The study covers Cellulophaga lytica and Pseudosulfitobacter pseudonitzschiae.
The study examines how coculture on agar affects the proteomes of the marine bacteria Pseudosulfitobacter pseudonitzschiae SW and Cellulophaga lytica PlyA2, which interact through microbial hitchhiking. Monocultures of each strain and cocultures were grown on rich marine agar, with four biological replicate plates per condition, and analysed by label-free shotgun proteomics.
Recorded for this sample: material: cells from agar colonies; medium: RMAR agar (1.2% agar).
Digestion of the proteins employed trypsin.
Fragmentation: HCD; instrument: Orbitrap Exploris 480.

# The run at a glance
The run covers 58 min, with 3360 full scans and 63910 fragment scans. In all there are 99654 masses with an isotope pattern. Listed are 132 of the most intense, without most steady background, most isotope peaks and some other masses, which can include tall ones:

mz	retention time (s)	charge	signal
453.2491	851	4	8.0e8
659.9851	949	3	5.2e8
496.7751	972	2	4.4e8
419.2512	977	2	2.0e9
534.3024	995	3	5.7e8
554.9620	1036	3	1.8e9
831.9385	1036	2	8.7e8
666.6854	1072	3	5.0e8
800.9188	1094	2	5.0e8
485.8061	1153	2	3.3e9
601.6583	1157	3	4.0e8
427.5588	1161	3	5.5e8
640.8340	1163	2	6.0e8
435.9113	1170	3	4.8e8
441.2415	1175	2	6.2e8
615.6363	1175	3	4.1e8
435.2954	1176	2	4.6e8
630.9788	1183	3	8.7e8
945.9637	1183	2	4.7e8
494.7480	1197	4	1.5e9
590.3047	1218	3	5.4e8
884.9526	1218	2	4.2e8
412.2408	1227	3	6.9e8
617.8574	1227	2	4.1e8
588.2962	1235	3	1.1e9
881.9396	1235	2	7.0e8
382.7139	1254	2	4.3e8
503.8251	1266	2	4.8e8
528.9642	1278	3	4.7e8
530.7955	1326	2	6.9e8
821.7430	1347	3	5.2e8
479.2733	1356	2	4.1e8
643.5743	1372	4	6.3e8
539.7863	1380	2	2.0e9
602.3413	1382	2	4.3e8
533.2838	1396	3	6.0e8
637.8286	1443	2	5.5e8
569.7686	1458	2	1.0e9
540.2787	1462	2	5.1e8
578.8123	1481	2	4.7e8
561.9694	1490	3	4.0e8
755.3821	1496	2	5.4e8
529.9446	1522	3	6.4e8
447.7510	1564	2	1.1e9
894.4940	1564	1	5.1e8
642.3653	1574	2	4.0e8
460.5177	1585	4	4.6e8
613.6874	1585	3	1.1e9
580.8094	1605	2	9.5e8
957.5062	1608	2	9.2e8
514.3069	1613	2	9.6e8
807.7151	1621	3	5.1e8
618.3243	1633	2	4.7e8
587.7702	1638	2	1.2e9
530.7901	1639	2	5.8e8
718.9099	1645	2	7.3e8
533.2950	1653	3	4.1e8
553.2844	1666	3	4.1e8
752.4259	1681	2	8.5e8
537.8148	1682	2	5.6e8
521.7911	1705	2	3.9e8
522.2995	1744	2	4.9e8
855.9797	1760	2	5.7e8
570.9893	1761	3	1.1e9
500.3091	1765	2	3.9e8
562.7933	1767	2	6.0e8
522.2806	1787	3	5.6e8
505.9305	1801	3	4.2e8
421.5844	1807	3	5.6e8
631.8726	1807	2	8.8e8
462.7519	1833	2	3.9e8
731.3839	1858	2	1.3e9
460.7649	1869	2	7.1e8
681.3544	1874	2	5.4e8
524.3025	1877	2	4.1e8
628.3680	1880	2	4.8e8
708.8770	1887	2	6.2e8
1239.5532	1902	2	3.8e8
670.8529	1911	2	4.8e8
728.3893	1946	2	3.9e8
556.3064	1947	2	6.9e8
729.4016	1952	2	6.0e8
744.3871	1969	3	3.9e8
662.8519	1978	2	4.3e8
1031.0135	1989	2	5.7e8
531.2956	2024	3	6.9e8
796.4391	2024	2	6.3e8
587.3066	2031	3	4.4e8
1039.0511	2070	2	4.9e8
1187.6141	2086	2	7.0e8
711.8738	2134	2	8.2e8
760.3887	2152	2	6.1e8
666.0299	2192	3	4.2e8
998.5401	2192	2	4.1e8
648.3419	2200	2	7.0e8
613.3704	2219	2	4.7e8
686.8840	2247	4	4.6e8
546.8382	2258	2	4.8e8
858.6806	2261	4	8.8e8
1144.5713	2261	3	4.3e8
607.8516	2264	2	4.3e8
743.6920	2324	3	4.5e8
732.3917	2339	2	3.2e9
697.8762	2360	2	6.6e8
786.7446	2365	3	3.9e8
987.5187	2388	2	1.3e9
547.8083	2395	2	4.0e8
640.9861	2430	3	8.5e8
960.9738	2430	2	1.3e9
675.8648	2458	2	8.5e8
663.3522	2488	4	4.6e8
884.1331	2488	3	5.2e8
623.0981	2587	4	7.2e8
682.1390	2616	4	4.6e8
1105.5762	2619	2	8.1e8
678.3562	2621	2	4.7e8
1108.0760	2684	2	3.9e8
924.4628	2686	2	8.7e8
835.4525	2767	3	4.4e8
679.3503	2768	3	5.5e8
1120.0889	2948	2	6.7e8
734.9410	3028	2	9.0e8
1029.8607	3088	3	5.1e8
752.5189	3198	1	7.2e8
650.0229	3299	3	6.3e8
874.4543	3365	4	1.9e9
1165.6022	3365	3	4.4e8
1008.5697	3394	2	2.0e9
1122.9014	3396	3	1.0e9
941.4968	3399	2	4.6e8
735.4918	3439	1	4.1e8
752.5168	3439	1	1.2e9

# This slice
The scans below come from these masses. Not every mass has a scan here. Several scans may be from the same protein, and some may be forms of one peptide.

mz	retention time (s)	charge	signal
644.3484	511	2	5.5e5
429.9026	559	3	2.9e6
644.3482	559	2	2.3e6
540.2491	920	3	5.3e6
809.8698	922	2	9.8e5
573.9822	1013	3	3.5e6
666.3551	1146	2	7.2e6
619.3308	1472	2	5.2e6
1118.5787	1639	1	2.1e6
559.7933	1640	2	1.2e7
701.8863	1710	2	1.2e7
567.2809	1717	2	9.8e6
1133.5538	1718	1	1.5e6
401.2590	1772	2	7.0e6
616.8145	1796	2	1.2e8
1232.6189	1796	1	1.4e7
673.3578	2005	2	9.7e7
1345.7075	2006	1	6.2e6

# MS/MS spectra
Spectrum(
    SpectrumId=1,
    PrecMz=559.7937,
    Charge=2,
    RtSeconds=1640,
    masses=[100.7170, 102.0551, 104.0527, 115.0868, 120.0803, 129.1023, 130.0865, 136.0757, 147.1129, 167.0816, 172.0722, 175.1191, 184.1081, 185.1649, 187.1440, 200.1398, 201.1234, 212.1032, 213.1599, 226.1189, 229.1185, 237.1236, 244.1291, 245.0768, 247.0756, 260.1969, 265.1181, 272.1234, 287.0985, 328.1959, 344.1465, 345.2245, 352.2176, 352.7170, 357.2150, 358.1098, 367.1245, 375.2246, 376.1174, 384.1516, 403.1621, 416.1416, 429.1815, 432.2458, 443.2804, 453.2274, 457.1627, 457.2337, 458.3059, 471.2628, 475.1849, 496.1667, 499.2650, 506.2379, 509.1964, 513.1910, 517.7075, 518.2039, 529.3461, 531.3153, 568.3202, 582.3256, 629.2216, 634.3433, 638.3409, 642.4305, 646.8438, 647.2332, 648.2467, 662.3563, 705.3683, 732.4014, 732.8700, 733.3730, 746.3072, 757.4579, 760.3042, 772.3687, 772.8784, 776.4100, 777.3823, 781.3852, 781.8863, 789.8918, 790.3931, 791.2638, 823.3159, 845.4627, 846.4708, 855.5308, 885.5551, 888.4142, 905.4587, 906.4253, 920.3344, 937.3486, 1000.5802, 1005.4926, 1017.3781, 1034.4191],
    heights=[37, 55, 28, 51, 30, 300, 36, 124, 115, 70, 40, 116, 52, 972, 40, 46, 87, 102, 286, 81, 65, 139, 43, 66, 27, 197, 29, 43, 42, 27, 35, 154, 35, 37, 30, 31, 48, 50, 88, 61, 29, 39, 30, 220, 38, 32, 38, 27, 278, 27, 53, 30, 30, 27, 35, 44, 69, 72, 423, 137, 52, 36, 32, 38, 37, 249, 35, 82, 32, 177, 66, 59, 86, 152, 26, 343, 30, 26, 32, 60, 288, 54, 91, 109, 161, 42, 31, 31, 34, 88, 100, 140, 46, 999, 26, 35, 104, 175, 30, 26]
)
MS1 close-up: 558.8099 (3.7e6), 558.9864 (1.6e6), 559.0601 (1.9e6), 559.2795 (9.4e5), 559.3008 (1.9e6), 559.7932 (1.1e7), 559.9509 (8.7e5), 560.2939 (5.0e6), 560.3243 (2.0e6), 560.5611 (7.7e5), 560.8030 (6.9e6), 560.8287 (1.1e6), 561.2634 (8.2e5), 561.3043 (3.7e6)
Marked peaks: 102.0551 -> imm E | 104.0527 -> imm M | 129.1023 -> y1-18 | 130.0865 -> y1-17 | 147.1129 -> y1 | 185.1649 -> a2 | 213.1599 -> b2 | 260.1969 -> y2 | 272.1234 -> internal VGD | 344.1465 -> internal VED | 357.2150 -> y3-18 | 358.1098 -> internal EDM-18 | 375.2246 -> y3 | 376.1174 -> internal EDM | 403.1621 -> internal DMVG | 432.2458 -> y4 | 457.2337 -> b4 | 475.1849 -> internal VEDM | 531.3153 -> y5 | 662.3563 -> y6 | 777.3823 -> y7 | 888.4142 -> y8-18 | 906.4253 -> y8 | 1005.4926 -> y9
First choice: LVEDMVGDIK 99%

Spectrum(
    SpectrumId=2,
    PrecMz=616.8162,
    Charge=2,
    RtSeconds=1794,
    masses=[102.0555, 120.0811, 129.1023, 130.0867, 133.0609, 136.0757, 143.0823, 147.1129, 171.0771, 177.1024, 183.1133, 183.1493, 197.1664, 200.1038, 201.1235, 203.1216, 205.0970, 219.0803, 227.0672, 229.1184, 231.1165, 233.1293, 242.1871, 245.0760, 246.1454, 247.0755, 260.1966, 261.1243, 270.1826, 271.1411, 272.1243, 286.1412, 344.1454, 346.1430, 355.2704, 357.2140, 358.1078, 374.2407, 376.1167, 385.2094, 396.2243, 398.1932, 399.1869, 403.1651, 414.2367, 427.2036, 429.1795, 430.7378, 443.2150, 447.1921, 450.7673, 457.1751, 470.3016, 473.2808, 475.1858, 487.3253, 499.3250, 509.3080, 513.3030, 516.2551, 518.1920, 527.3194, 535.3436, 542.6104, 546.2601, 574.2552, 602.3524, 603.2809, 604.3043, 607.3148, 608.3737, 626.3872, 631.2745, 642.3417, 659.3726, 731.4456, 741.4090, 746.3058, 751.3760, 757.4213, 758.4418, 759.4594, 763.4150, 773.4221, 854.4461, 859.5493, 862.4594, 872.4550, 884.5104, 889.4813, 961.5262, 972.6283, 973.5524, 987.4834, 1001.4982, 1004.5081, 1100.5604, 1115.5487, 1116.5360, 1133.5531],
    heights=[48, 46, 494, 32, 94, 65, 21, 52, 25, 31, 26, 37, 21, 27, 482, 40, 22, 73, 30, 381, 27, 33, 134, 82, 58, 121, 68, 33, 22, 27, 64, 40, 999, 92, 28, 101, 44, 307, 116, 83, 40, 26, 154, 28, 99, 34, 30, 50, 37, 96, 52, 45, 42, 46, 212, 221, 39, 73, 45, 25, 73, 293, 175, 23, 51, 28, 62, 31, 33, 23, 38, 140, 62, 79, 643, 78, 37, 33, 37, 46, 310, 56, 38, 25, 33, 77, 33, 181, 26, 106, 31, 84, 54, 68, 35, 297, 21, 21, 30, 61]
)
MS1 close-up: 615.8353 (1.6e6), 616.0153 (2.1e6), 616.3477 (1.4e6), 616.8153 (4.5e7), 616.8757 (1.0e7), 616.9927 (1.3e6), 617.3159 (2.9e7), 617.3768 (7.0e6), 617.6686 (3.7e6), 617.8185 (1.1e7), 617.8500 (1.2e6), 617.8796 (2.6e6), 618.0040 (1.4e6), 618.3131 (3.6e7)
Marked peaks: 102.0555 -> imm E | 133.0609 -> y1 | 201.1235 -> a2 | 203.1216 -> internal MV-28 | 219.0803 -> internal DM-28 | 227.0672 -> internal ED-18 | 229.1184 -> b2 | 231.1165 -> internal MV | 242.1871 -> internal IK | 245.0760 -> internal ED | 246.1454 -> y2 | 247.0755 -> internal DM | 272.1243 -> internal VGD | 286.1412 -> internal GDI | 344.1454 -> b3 | 346.1430 -> internal DMV | 355.2704 -> internal IKL | 357.2140 -> y3-17 | 358.1078 -> internal EDM-18 | 374.2407 -> y3 | 376.1167 -> internal EDM | 385.2094 -> internal VGDI | 403.1651 -> internal DMVG | 414.2367 -> internal GDIK | 447.1921 -> a4 | 457.1751 -> b4-18 | 470.3016 -> y4-17 | 475.1858 -> b4 | 487.3253 -> y4 | 546.2601 -> a5 | 574.2552 -> b5 | 602.3524 -> y5 | 603.2809 -> a6 | 631.2745 -> b6 | 642.3417 -> y6-17 | 659.3726 -> y6 | 741.4090 -> y7-17 | 746.3058 -> b7 | 758.4418 -> y7 | 872.4550 -> y8-17 | 889.4813 -> y8 | 987.4834 -> b9 | 1004.5081 -> y9 | 1100.5604 -> b10 | 1115.5487 -> y10-18 | 1116.5360 -> y10-17 | 1133.5531 -> y10
First choice: VEDMVGDIKLN 99%

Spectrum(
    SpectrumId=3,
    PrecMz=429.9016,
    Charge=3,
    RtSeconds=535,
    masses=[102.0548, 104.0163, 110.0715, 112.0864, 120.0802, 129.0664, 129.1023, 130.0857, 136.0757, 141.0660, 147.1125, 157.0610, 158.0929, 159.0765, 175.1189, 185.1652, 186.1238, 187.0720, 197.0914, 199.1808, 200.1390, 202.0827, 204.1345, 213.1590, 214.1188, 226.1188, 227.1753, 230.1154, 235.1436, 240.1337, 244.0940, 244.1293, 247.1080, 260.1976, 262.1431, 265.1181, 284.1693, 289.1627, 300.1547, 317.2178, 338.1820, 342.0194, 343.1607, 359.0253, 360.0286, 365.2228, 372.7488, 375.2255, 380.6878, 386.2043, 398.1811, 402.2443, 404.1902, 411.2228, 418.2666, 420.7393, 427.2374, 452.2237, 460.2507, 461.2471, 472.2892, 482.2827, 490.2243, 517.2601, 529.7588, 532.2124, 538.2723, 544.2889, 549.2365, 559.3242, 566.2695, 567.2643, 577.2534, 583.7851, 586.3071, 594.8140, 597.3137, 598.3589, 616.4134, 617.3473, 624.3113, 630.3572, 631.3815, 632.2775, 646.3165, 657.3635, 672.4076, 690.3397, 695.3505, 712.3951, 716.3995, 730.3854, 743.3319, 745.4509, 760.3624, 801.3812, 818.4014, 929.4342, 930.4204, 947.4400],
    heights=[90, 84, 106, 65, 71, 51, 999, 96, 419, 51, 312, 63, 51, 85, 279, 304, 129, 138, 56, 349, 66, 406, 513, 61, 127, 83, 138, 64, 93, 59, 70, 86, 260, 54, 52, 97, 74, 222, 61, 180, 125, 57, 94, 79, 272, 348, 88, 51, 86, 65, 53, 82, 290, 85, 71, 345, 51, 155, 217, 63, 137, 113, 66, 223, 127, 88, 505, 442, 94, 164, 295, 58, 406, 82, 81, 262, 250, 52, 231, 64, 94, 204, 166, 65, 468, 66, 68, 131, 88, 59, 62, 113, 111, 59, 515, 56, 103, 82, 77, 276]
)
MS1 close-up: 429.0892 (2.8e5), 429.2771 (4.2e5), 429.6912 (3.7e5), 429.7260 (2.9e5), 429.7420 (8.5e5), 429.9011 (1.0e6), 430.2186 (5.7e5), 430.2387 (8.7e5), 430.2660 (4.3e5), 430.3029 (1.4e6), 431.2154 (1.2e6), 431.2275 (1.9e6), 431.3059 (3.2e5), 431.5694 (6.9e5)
Marked peaks: 102.0548 -> imm E | 129.1023 -> y1-18 | 130.0857 -> y1-17 | 147.1125 -> y1 | 185.1652 -> a2 | 213.1590 -> b2 | 244.1293 -> y2-18 | 490.2243 -> y4 | 529.7588 -> y9-17^2 | 538.2723 -> y9^2 | 577.2534 -> y5 | 594.8140 -> y10^2 | 598.3589 -> b5 | 690.3397 -> y6 | 818.4014 -> y7 | 929.4342 -> y8-18 | 930.4204 -> y8-17 | 947.4400 -> y8
First choice: VIKEQLSNNDK 99%

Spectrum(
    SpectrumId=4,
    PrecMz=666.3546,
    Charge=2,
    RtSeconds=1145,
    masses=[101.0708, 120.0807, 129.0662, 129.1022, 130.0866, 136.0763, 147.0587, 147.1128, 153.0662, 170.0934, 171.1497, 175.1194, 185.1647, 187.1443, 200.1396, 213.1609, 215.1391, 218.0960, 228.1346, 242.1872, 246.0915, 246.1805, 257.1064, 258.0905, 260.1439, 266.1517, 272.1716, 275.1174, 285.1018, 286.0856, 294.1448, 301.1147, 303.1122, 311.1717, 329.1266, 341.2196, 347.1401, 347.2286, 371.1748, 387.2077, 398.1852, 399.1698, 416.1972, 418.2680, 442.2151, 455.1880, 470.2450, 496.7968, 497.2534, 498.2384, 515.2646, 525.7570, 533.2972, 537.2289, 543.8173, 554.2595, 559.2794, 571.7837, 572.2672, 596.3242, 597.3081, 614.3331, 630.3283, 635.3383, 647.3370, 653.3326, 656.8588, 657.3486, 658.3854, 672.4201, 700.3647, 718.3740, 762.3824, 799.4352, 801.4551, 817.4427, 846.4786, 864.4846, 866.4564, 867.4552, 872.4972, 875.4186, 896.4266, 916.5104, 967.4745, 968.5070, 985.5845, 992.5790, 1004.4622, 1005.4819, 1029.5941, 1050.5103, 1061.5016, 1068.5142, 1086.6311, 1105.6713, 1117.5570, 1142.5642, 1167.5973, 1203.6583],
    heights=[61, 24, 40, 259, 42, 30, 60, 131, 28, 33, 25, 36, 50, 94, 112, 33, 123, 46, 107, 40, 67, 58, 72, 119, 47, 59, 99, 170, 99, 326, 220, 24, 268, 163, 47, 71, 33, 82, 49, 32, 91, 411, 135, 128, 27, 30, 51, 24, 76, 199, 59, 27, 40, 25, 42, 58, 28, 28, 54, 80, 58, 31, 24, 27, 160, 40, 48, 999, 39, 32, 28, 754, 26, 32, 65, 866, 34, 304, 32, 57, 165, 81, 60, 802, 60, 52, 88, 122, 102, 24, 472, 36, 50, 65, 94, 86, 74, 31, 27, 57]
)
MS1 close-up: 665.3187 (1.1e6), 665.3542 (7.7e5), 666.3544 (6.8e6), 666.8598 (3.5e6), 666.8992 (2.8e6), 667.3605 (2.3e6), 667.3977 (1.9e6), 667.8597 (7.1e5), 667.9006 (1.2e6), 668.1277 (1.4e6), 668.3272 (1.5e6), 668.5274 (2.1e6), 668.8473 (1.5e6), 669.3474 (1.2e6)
Marked peaks: 101.0708 -> a1 | 129.1022 -> y1-18 | 130.0866 -> y1-17 | 147.1128 -> y1 | 185.1647 -> internal IV-28 | 213.1609 -> internal IV | 246.1805 -> y2 | 275.1174 -> a2 | 285.1018 -> b2-18 | 286.0856 -> b2-17 | 301.1147 -> internal AND | 303.1122 -> b2 | 347.2286 -> y3 | 387.2077 -> internal C[+71.0371]IV | 398.1852 -> b3-18 | 399.1698 -> b3-17 | 416.1972 -> b3 | 418.2680 -> y4 | 497.2534 -> b4-18 | 498.2384 -> b4-17 | 515.2646 -> b4 | 533.2972 -> y5 | 596.3242 -> b5-18 | 597.3081 -> b5-17 | 614.3331 -> b5 | 647.3370 -> y6 | 657.3486 -> precursor-18^2 | 700.3647 -> y7-18 | 718.3740 -> y7 | 799.4352 -> y8-18 | 817.4427 -> y8 | 896.4266 -> b8-18 | 916.5104 -> y9 | 967.4745 -> b9-18 | 1029.5941 -> y10 | 1068.5142 -> b10-18
First choice: QC[+71.0371]IVVANDATVK 90%

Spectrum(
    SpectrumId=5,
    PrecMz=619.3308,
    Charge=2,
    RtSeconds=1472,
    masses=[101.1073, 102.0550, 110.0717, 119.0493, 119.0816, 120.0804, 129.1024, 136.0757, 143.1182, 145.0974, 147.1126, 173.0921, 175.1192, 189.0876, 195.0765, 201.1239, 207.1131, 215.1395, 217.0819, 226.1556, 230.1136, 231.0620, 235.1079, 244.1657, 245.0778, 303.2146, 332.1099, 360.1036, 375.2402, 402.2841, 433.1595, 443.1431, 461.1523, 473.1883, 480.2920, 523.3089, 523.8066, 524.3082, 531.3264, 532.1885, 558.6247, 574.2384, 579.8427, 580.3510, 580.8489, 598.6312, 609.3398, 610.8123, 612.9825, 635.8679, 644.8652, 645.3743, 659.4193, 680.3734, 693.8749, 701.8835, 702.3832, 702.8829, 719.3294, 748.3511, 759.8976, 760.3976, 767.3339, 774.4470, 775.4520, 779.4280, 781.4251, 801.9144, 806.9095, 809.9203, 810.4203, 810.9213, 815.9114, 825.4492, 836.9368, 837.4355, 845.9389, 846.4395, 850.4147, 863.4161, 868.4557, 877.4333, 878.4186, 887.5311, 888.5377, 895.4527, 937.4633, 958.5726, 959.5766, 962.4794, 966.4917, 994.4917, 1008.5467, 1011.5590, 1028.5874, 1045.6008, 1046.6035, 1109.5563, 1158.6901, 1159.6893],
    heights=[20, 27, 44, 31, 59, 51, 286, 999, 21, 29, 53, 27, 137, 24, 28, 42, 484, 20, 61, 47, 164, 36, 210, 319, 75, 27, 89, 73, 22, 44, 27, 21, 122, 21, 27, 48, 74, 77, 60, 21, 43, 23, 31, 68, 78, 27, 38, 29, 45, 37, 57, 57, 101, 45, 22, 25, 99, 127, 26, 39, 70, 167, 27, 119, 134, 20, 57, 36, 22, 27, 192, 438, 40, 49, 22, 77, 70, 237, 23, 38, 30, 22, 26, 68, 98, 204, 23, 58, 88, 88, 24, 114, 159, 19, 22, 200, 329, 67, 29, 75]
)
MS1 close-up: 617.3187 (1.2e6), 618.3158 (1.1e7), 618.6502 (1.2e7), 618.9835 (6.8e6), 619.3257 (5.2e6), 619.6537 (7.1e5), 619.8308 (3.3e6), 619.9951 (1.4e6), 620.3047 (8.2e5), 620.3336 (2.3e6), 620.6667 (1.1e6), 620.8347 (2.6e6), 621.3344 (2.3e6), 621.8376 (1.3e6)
Marked peaks: 120.0804 -> imm F | 175.1192 -> y1 | 230.1136 -> b2 | 609.3398 -> y5 | 610.8123 -> precursor-17^2 | 680.3734 -> y6 | 781.4251 -> y7 | 1008.5467 -> y9
First choice: TQINTATSVFR 90%
Looks chimeric with: YATDDEISAIDKEVKR, 3+, precursor 618.31. Ions: 235.1079 -> b2 | 303.2146 -> y2 | 402.2841 -> y3 | 531.3264 -> y4 | 659.4193 -> y5 | 774.4470 -> y6 | 887.5311 -> y7 | 958.5726 -> y8 | 1045.6008 -> y9 | 1158.6901 -> y10

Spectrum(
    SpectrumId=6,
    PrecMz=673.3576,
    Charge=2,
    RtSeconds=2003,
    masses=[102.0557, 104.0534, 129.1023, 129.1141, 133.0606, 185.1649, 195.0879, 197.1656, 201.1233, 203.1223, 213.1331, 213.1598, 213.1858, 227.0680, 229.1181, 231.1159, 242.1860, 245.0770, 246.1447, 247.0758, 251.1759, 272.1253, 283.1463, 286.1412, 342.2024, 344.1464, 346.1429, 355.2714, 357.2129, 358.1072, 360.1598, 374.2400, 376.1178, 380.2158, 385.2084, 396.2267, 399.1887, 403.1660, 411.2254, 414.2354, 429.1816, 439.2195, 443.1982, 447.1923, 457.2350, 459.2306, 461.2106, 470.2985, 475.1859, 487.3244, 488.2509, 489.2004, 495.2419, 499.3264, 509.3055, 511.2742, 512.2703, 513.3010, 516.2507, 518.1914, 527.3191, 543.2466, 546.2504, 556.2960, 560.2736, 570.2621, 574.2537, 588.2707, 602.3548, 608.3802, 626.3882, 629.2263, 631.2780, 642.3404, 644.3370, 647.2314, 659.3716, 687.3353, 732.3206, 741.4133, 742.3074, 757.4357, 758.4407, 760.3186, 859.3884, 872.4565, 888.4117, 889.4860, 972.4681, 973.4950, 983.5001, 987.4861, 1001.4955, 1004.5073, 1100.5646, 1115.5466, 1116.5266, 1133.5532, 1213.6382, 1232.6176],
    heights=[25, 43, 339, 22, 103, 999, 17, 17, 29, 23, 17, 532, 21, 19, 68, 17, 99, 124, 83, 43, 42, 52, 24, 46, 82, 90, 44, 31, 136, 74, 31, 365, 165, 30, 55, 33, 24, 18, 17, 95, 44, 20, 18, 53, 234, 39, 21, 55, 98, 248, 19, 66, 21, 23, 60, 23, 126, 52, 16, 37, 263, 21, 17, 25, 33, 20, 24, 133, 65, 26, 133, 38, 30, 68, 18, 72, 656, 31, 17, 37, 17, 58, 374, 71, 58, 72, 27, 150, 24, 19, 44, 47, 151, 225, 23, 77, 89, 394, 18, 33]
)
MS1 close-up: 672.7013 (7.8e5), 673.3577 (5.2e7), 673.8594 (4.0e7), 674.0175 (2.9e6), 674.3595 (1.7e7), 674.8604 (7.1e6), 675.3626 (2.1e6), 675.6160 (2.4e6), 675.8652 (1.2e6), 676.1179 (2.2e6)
Relative to scan 2, the neutral mass is about 113.08 Da heavier. The peaks in common include that scan's y3, y4, y5, y6, y7, y8, y9 and y10. Moved by the same mass: that scan's b2 to 342.2024 (b3 here), b4 to 588.2707 (b5 here), b5 to 687.3353 (b6 here), b7 to 859.3884 (b8 here), b9 to 1100.5646 (b10 here).
Marked peaks: 102.0557 -> imm E | 104.0534 -> imm M | 133.0606 -> y1 | 185.1649 -> a2 | 203.1223 -> internal MV-28 | 213.1598 -> b2 | 227.0680 -> internal ED-18 | 229.1181 -> y2-17 | 231.1159 -> internal MV | 242.1860 -> internal IK | 245.0770 -> internal ED | 246.1447 -> y2 | 247.0758 -> internal DM | 272.1253 -> internal VGD | 286.1412 -> internal GDI | 342.2024 -> b3 | 344.1464 -> internal VED | 346.1429 -> internal DMV | 355.2714 -> internal IKL | 357.2129 -> y3-17 | 358.1072 -> internal EDM-18 | 374.2400 -> y3 | 376.1178 -> internal EDM | 385.2084 -> internal VGDI | 403.1660 -> internal DMVG | 414.2354 -> internal GDIK | 439.2195 -> b4-18 | 470.2985 -> y4-17 | 475.1859 -> internal VEDM | 487.3244 -> y4 | 560.2736 -> a5 | 570.2621 -> b5-18 | 588.2707 -> b5 | 602.3548 -> y5 | 642.3404 -> y6-17 | 659.3716 -> y6 | 687.3353 -> b6 | 741.4133 -> y7-17 | 758.4407 -> y7 | 859.3884 -> b8 | 872.4565 -> y8-17 | 889.4860 -> y8 | 972.4681 -> b9 | 987.4861 -> y9-17 | 1004.5073 -> y9 | 1100.5646 -> b10 | 1115.5466 -> y10-18 | 1116.5266 -> y10-17 | 1133.5532 -> y10 | 1232.6176 -> y11
First choice: LVEDMVGDIKLN 99%

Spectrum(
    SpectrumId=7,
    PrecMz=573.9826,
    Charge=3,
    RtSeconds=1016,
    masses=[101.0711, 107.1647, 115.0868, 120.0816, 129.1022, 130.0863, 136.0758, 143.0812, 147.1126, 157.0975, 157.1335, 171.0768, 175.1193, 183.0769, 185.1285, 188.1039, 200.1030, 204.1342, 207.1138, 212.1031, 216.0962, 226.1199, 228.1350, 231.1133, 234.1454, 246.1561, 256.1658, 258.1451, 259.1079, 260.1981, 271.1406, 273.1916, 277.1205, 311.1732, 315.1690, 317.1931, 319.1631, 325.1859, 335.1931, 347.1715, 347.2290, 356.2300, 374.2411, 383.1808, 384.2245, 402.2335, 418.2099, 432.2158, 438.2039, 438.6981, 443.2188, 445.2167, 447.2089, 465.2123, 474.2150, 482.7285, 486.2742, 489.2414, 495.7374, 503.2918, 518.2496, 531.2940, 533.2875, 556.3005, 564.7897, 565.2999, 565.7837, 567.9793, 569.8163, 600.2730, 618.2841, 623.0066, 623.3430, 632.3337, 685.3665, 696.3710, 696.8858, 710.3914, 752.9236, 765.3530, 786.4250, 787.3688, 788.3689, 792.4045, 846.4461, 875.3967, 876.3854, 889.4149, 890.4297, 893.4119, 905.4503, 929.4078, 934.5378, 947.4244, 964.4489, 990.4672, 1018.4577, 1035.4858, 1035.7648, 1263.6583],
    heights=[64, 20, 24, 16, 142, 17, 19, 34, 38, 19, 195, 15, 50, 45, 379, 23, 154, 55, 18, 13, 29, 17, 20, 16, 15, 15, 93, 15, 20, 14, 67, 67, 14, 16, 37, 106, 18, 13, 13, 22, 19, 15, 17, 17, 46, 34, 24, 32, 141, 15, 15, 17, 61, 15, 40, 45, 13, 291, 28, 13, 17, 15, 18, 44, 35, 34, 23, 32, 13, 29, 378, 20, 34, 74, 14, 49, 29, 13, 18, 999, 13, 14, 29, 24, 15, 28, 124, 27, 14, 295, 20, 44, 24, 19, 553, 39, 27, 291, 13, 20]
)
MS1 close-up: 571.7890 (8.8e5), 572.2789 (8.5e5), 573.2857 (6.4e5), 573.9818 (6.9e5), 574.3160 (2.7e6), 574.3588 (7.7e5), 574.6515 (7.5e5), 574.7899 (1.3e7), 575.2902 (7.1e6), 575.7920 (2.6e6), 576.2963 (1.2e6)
Marked peaks: nothing assigned
First choice: not identified
A peptide near this m/z would explain some peaks: IAAQFEGDAAR, 2+, precursor 574.79. Ions: 175.1193 -> y1 | 185.1285 -> b2 | 246.1561 -> y2 | 256.1658 -> b3 | 317.1931 -> y3 | 384.2245 -> b4 | 489.2414 -> y5 | 531.2940 -> b5 | 618.2841 -> y6 | 765.3530 -> y7 | 893.4119 -> y8 | 964.4489 -> y9 | 1035.4858 -> y10

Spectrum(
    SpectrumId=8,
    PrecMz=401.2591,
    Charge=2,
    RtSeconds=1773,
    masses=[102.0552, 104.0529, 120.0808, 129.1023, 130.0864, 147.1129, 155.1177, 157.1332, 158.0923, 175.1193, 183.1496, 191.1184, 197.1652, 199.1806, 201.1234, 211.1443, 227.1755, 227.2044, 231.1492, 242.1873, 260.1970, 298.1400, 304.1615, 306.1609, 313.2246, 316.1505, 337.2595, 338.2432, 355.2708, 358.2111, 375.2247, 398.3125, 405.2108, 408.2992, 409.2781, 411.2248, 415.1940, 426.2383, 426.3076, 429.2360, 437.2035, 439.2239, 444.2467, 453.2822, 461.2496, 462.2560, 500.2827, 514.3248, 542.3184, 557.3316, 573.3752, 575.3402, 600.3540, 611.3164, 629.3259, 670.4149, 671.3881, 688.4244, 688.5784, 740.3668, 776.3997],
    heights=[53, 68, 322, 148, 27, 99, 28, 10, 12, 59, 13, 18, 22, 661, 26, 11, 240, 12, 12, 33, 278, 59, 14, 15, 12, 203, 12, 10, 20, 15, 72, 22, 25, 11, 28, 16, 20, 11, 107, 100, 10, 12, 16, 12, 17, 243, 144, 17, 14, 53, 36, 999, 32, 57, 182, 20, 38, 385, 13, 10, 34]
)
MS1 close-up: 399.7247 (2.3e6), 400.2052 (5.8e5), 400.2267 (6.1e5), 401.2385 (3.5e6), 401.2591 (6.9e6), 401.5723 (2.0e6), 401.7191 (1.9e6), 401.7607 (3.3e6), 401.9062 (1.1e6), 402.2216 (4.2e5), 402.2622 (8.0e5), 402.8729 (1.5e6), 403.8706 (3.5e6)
Marked peaks: 129.1023 -> y1-18 | 130.0864 -> y1-17 | 147.1129 -> y1 | 199.1806 -> a2 | 201.1234 -> internal LS | 227.1755 -> b2 | 242.1873 -> y2-18 | 260.1970 -> y2 | 298.1400 -> internal LSD-18 | 316.1505 -> internal LSD | 375.2247 -> y3 | 409.2781 -> b4-18 | 429.2360 -> internal LLSD | 444.2467 -> y4-18 | 462.2560 -> y4 | 514.3248 -> a5 | 542.3184 -> b5 | 557.3316 -> y5-18 | 575.3402 -> y5 | 670.4149 -> y6-18 | 688.4244 -> y6
First choice: LLLSDLK 99%

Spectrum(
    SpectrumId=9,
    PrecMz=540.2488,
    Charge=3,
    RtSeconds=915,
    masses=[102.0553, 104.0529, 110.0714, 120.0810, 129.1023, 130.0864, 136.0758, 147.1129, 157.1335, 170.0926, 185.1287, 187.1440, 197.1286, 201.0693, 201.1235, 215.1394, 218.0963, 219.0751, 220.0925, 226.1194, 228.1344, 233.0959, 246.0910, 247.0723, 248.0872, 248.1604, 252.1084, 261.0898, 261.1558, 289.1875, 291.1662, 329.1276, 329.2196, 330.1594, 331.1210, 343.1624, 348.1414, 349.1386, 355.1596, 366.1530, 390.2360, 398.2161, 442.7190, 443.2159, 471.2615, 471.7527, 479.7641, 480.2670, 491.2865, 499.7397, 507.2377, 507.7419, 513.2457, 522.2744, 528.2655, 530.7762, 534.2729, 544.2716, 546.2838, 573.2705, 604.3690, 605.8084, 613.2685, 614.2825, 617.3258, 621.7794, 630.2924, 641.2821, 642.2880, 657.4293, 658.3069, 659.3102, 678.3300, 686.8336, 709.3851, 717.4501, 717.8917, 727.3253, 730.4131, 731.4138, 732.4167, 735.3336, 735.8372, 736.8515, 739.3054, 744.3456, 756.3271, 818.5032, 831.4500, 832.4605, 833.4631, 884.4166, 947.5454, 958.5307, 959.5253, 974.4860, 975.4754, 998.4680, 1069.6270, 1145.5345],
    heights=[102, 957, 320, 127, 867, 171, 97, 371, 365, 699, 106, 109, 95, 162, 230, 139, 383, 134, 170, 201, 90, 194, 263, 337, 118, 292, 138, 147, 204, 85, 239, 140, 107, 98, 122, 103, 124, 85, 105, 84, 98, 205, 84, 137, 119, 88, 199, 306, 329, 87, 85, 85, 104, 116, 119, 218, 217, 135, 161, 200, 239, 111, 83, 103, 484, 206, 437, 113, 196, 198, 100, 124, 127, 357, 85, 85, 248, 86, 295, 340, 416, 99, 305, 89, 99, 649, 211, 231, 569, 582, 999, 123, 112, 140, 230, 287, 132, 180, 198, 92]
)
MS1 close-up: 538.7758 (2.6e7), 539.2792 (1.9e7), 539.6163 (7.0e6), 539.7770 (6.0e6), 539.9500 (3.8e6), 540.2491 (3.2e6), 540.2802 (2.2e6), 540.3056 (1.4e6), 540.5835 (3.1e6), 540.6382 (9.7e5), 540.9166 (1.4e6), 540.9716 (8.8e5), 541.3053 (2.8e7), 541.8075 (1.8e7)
Marked peaks: 102.0553 -> imm E | 104.0529 -> imm M | 110.0714 -> imm H | 120.0810 -> imm F | 129.1023 -> y1-18 | 130.0864 -> y1-17 | 147.1129 -> y1 | 247.0723 -> b2 | 261.1558 -> y2 | 343.1624 -> internal DIN | 398.2161 -> y3 | 442.7190 -> y7^2 | 499.7397 -> y8^2 | 513.2457 -> y4 | 573.2705 -> y9^2 | 621.7794 -> y10-17^2 | 630.2924 -> y10^2 | 642.2880 -> y5 | 678.3300 -> y11-17^2 | 686.8336 -> y11^2 | 735.3336 -> y12-18^2 | 735.8372 -> y12-17^2 | 739.3054 -> y6-17 | 744.3456 -> y12^2 | 756.3271 -> y6 | 884.4166 -> y7 | 998.4680 -> y8 | 1145.5345 -> y9
First choice: MDINFNKNEDHNK 99%
Looks chimeric with: METLIKDTK, 2+, precursor 539.80. Ions: 248.1604 -> y2 | 261.0898 -> b2 | 491.2865 -> y4 | 604.3690 -> y5 | 717.4501 -> y6 | 818.5032 -> y7 | 947.5454 -> y8

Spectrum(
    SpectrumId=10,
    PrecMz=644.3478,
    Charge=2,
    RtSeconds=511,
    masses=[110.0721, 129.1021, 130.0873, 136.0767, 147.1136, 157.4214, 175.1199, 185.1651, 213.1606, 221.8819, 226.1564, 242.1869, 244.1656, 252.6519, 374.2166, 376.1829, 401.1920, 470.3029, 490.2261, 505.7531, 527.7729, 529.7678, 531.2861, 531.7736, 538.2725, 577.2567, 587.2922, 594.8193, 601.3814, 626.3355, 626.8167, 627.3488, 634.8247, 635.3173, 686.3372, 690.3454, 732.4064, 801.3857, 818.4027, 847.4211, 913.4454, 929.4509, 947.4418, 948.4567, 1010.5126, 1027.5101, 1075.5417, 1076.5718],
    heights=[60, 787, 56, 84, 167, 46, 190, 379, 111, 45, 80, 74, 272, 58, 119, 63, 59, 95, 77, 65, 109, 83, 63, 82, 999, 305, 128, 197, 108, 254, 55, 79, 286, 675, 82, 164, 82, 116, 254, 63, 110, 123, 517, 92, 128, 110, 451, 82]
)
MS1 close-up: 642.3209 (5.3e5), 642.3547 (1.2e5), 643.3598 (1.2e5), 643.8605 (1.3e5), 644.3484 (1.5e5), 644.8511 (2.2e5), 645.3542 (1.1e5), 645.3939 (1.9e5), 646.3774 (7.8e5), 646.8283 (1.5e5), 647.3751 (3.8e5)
Same neutral mass as scan 3, in a different charge state and at about the same time. The peaks in common include scan 3's y1, y4, y5, y6, y7, y8, y9^2 and y10^2.
Marked peaks: 129.1021 -> y1-18 | 130.0873 -> y1-17 | 147.1136 -> y1 | 185.1651 -> a2 | 213.1606 -> b2 | 242.1869 -> internal IK | 376.1829 -> y3 | 401.1920 -> y7-17^2 | 470.3029 -> b4 | 490.2261 -> y4 | 529.7678 -> y9-17^2 | 538.2725 -> y9^2 | 577.2567 -> y5 | 594.8193 -> y10^2 | 690.3454 -> y6 | 801.3857 -> y7-17 | 818.4027 -> y7 | 947.4418 -> y8 | 1075.5417 -> y9
First choice: VIKEQLSNNDK 99%

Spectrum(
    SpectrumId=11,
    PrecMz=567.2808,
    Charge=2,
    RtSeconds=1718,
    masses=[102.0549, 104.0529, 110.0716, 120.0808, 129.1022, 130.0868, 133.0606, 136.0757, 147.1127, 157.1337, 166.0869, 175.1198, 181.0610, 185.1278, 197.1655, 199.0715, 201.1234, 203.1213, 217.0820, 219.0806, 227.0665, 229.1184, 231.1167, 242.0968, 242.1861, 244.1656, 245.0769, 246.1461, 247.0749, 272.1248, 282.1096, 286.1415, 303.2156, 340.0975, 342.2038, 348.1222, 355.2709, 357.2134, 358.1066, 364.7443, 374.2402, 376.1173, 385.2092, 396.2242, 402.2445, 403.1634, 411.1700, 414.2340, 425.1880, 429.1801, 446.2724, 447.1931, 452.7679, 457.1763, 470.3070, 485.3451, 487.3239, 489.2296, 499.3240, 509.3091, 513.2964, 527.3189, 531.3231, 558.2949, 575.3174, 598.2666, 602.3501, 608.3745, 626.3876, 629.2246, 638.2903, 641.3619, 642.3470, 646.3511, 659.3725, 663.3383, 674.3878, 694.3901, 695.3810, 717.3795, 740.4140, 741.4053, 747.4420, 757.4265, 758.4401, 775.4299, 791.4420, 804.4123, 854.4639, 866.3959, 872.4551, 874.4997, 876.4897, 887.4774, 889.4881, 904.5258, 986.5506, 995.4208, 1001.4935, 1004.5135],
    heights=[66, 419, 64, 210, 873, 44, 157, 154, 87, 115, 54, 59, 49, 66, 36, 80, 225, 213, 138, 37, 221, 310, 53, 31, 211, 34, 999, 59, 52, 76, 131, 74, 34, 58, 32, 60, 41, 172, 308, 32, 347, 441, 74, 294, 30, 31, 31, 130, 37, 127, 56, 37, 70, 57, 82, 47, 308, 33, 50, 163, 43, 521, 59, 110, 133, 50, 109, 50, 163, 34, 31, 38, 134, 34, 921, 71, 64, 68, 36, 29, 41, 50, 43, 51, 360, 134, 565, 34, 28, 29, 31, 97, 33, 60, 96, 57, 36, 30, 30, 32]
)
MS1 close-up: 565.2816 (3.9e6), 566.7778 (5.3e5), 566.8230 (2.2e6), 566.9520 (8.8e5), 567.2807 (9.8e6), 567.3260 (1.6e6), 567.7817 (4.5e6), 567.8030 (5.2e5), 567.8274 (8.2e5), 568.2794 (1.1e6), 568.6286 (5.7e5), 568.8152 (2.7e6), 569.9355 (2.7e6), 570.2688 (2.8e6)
Against scan 2, the neutral mass is about 99.07 Da lighter. Shared peaks include that scan's y2, y3, y4, y5, y6, y7, y8 and y9. Shifted by that mass: scan 2's b3 to 245.0769 (b2 here), b4 to 376.1173 (b3 here), b10 to 1001.4935 (b9 here).
Marked peaks: 102.0549 -> a1 | 104.0529 -> imm M | 133.0606 -> y1 | 203.1213 -> internal MV-28 | 217.0820 -> a2 | 219.0806 -> internal DM-28 | 227.0665 -> b2-18 | 229.1184 -> y2-17 | 231.1167 -> internal MV | 242.1861 -> internal IK | 245.0769 -> b2 | 246.1461 -> y2 | 247.0749 -> internal DM | 272.1248 -> internal VGD | 286.1415 -> internal GDI | 348.1222 -> a3 | 355.2709 -> internal IKL | 357.2134 -> y3-17 | 358.1066 -> b3-18 | 374.2402 -> y3 | 376.1173 -> b3 | 385.2092 -> internal VGDI | 403.1634 -> internal DMVG | 414.2340 -> internal GDIK | 457.1763 -> b4-18 | 487.3239 -> y4 | 602.3501 -> y5 | 629.2246 -> b6-18 | 641.3619 -> y6-18 | 642.3470 -> y6-17 | 659.3725 -> y6 | 758.4401 -> y7 | 872.4551 -> y8-17 | 889.4881 -> y8 | 1001.4935 -> b9 | 1004.5135 -> y9
First choice: EDMVGDIKLN 99%

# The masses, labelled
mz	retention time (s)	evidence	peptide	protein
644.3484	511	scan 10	VIKEQLSNNDK	atpF
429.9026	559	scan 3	VIKEQLSNNDK	atpF
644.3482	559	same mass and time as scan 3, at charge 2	VIKEQLSNNDK	atpF
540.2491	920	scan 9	MDINFNKNEDHNK	Methylcrotonoyl-CoA carboxylase (F0RAF4)
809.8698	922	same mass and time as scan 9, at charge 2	MDINFNKNEDHNK	Methylcrotonoyl-CoA carboxylase (F0RAF4)
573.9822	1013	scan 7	unknown	-
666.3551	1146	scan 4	QC[+71.0371]IVVANDATVK	Methylcrotonoyl-CoA carboxylase (F0RAF4)
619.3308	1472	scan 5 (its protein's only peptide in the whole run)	TQINTATSVFR	Beta-lactamase (F0RDA2) (rests on one peptide)
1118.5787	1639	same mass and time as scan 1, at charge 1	LVEDMVGDIK	atpF
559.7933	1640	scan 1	LVEDMVGDIK	atpF
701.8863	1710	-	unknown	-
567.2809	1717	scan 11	EDMVGDIKLN	atpF
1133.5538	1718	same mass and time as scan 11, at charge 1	EDMVGDIKLN	atpF
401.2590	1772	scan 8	LLLSDLK	Methylcrotonoyl-CoA carboxylase (F0RAF4)
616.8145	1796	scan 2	VEDMVGDIKLN	atpF
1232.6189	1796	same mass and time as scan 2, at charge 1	VEDMVGDIKLN	atpF
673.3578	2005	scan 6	LVEDMVGDIKLN	atpF
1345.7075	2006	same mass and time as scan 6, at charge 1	LVEDMVGDIKLN	atpF

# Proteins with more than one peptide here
- Scans 1, 2, 3, 6, 10 and 11: 5 peptides of ATP synthase subunit b (atpF, F0RHV3). These scans cover residues 141-151 and 155-166 of its 166 residues.
- Scans 4, 8 and 9: 3 peptides of Methylcrotonoyl-CoA carboxylase (Celly_2700, F0RAF4). These scans cover residues 1-20 and 94-105 of its 542 residues.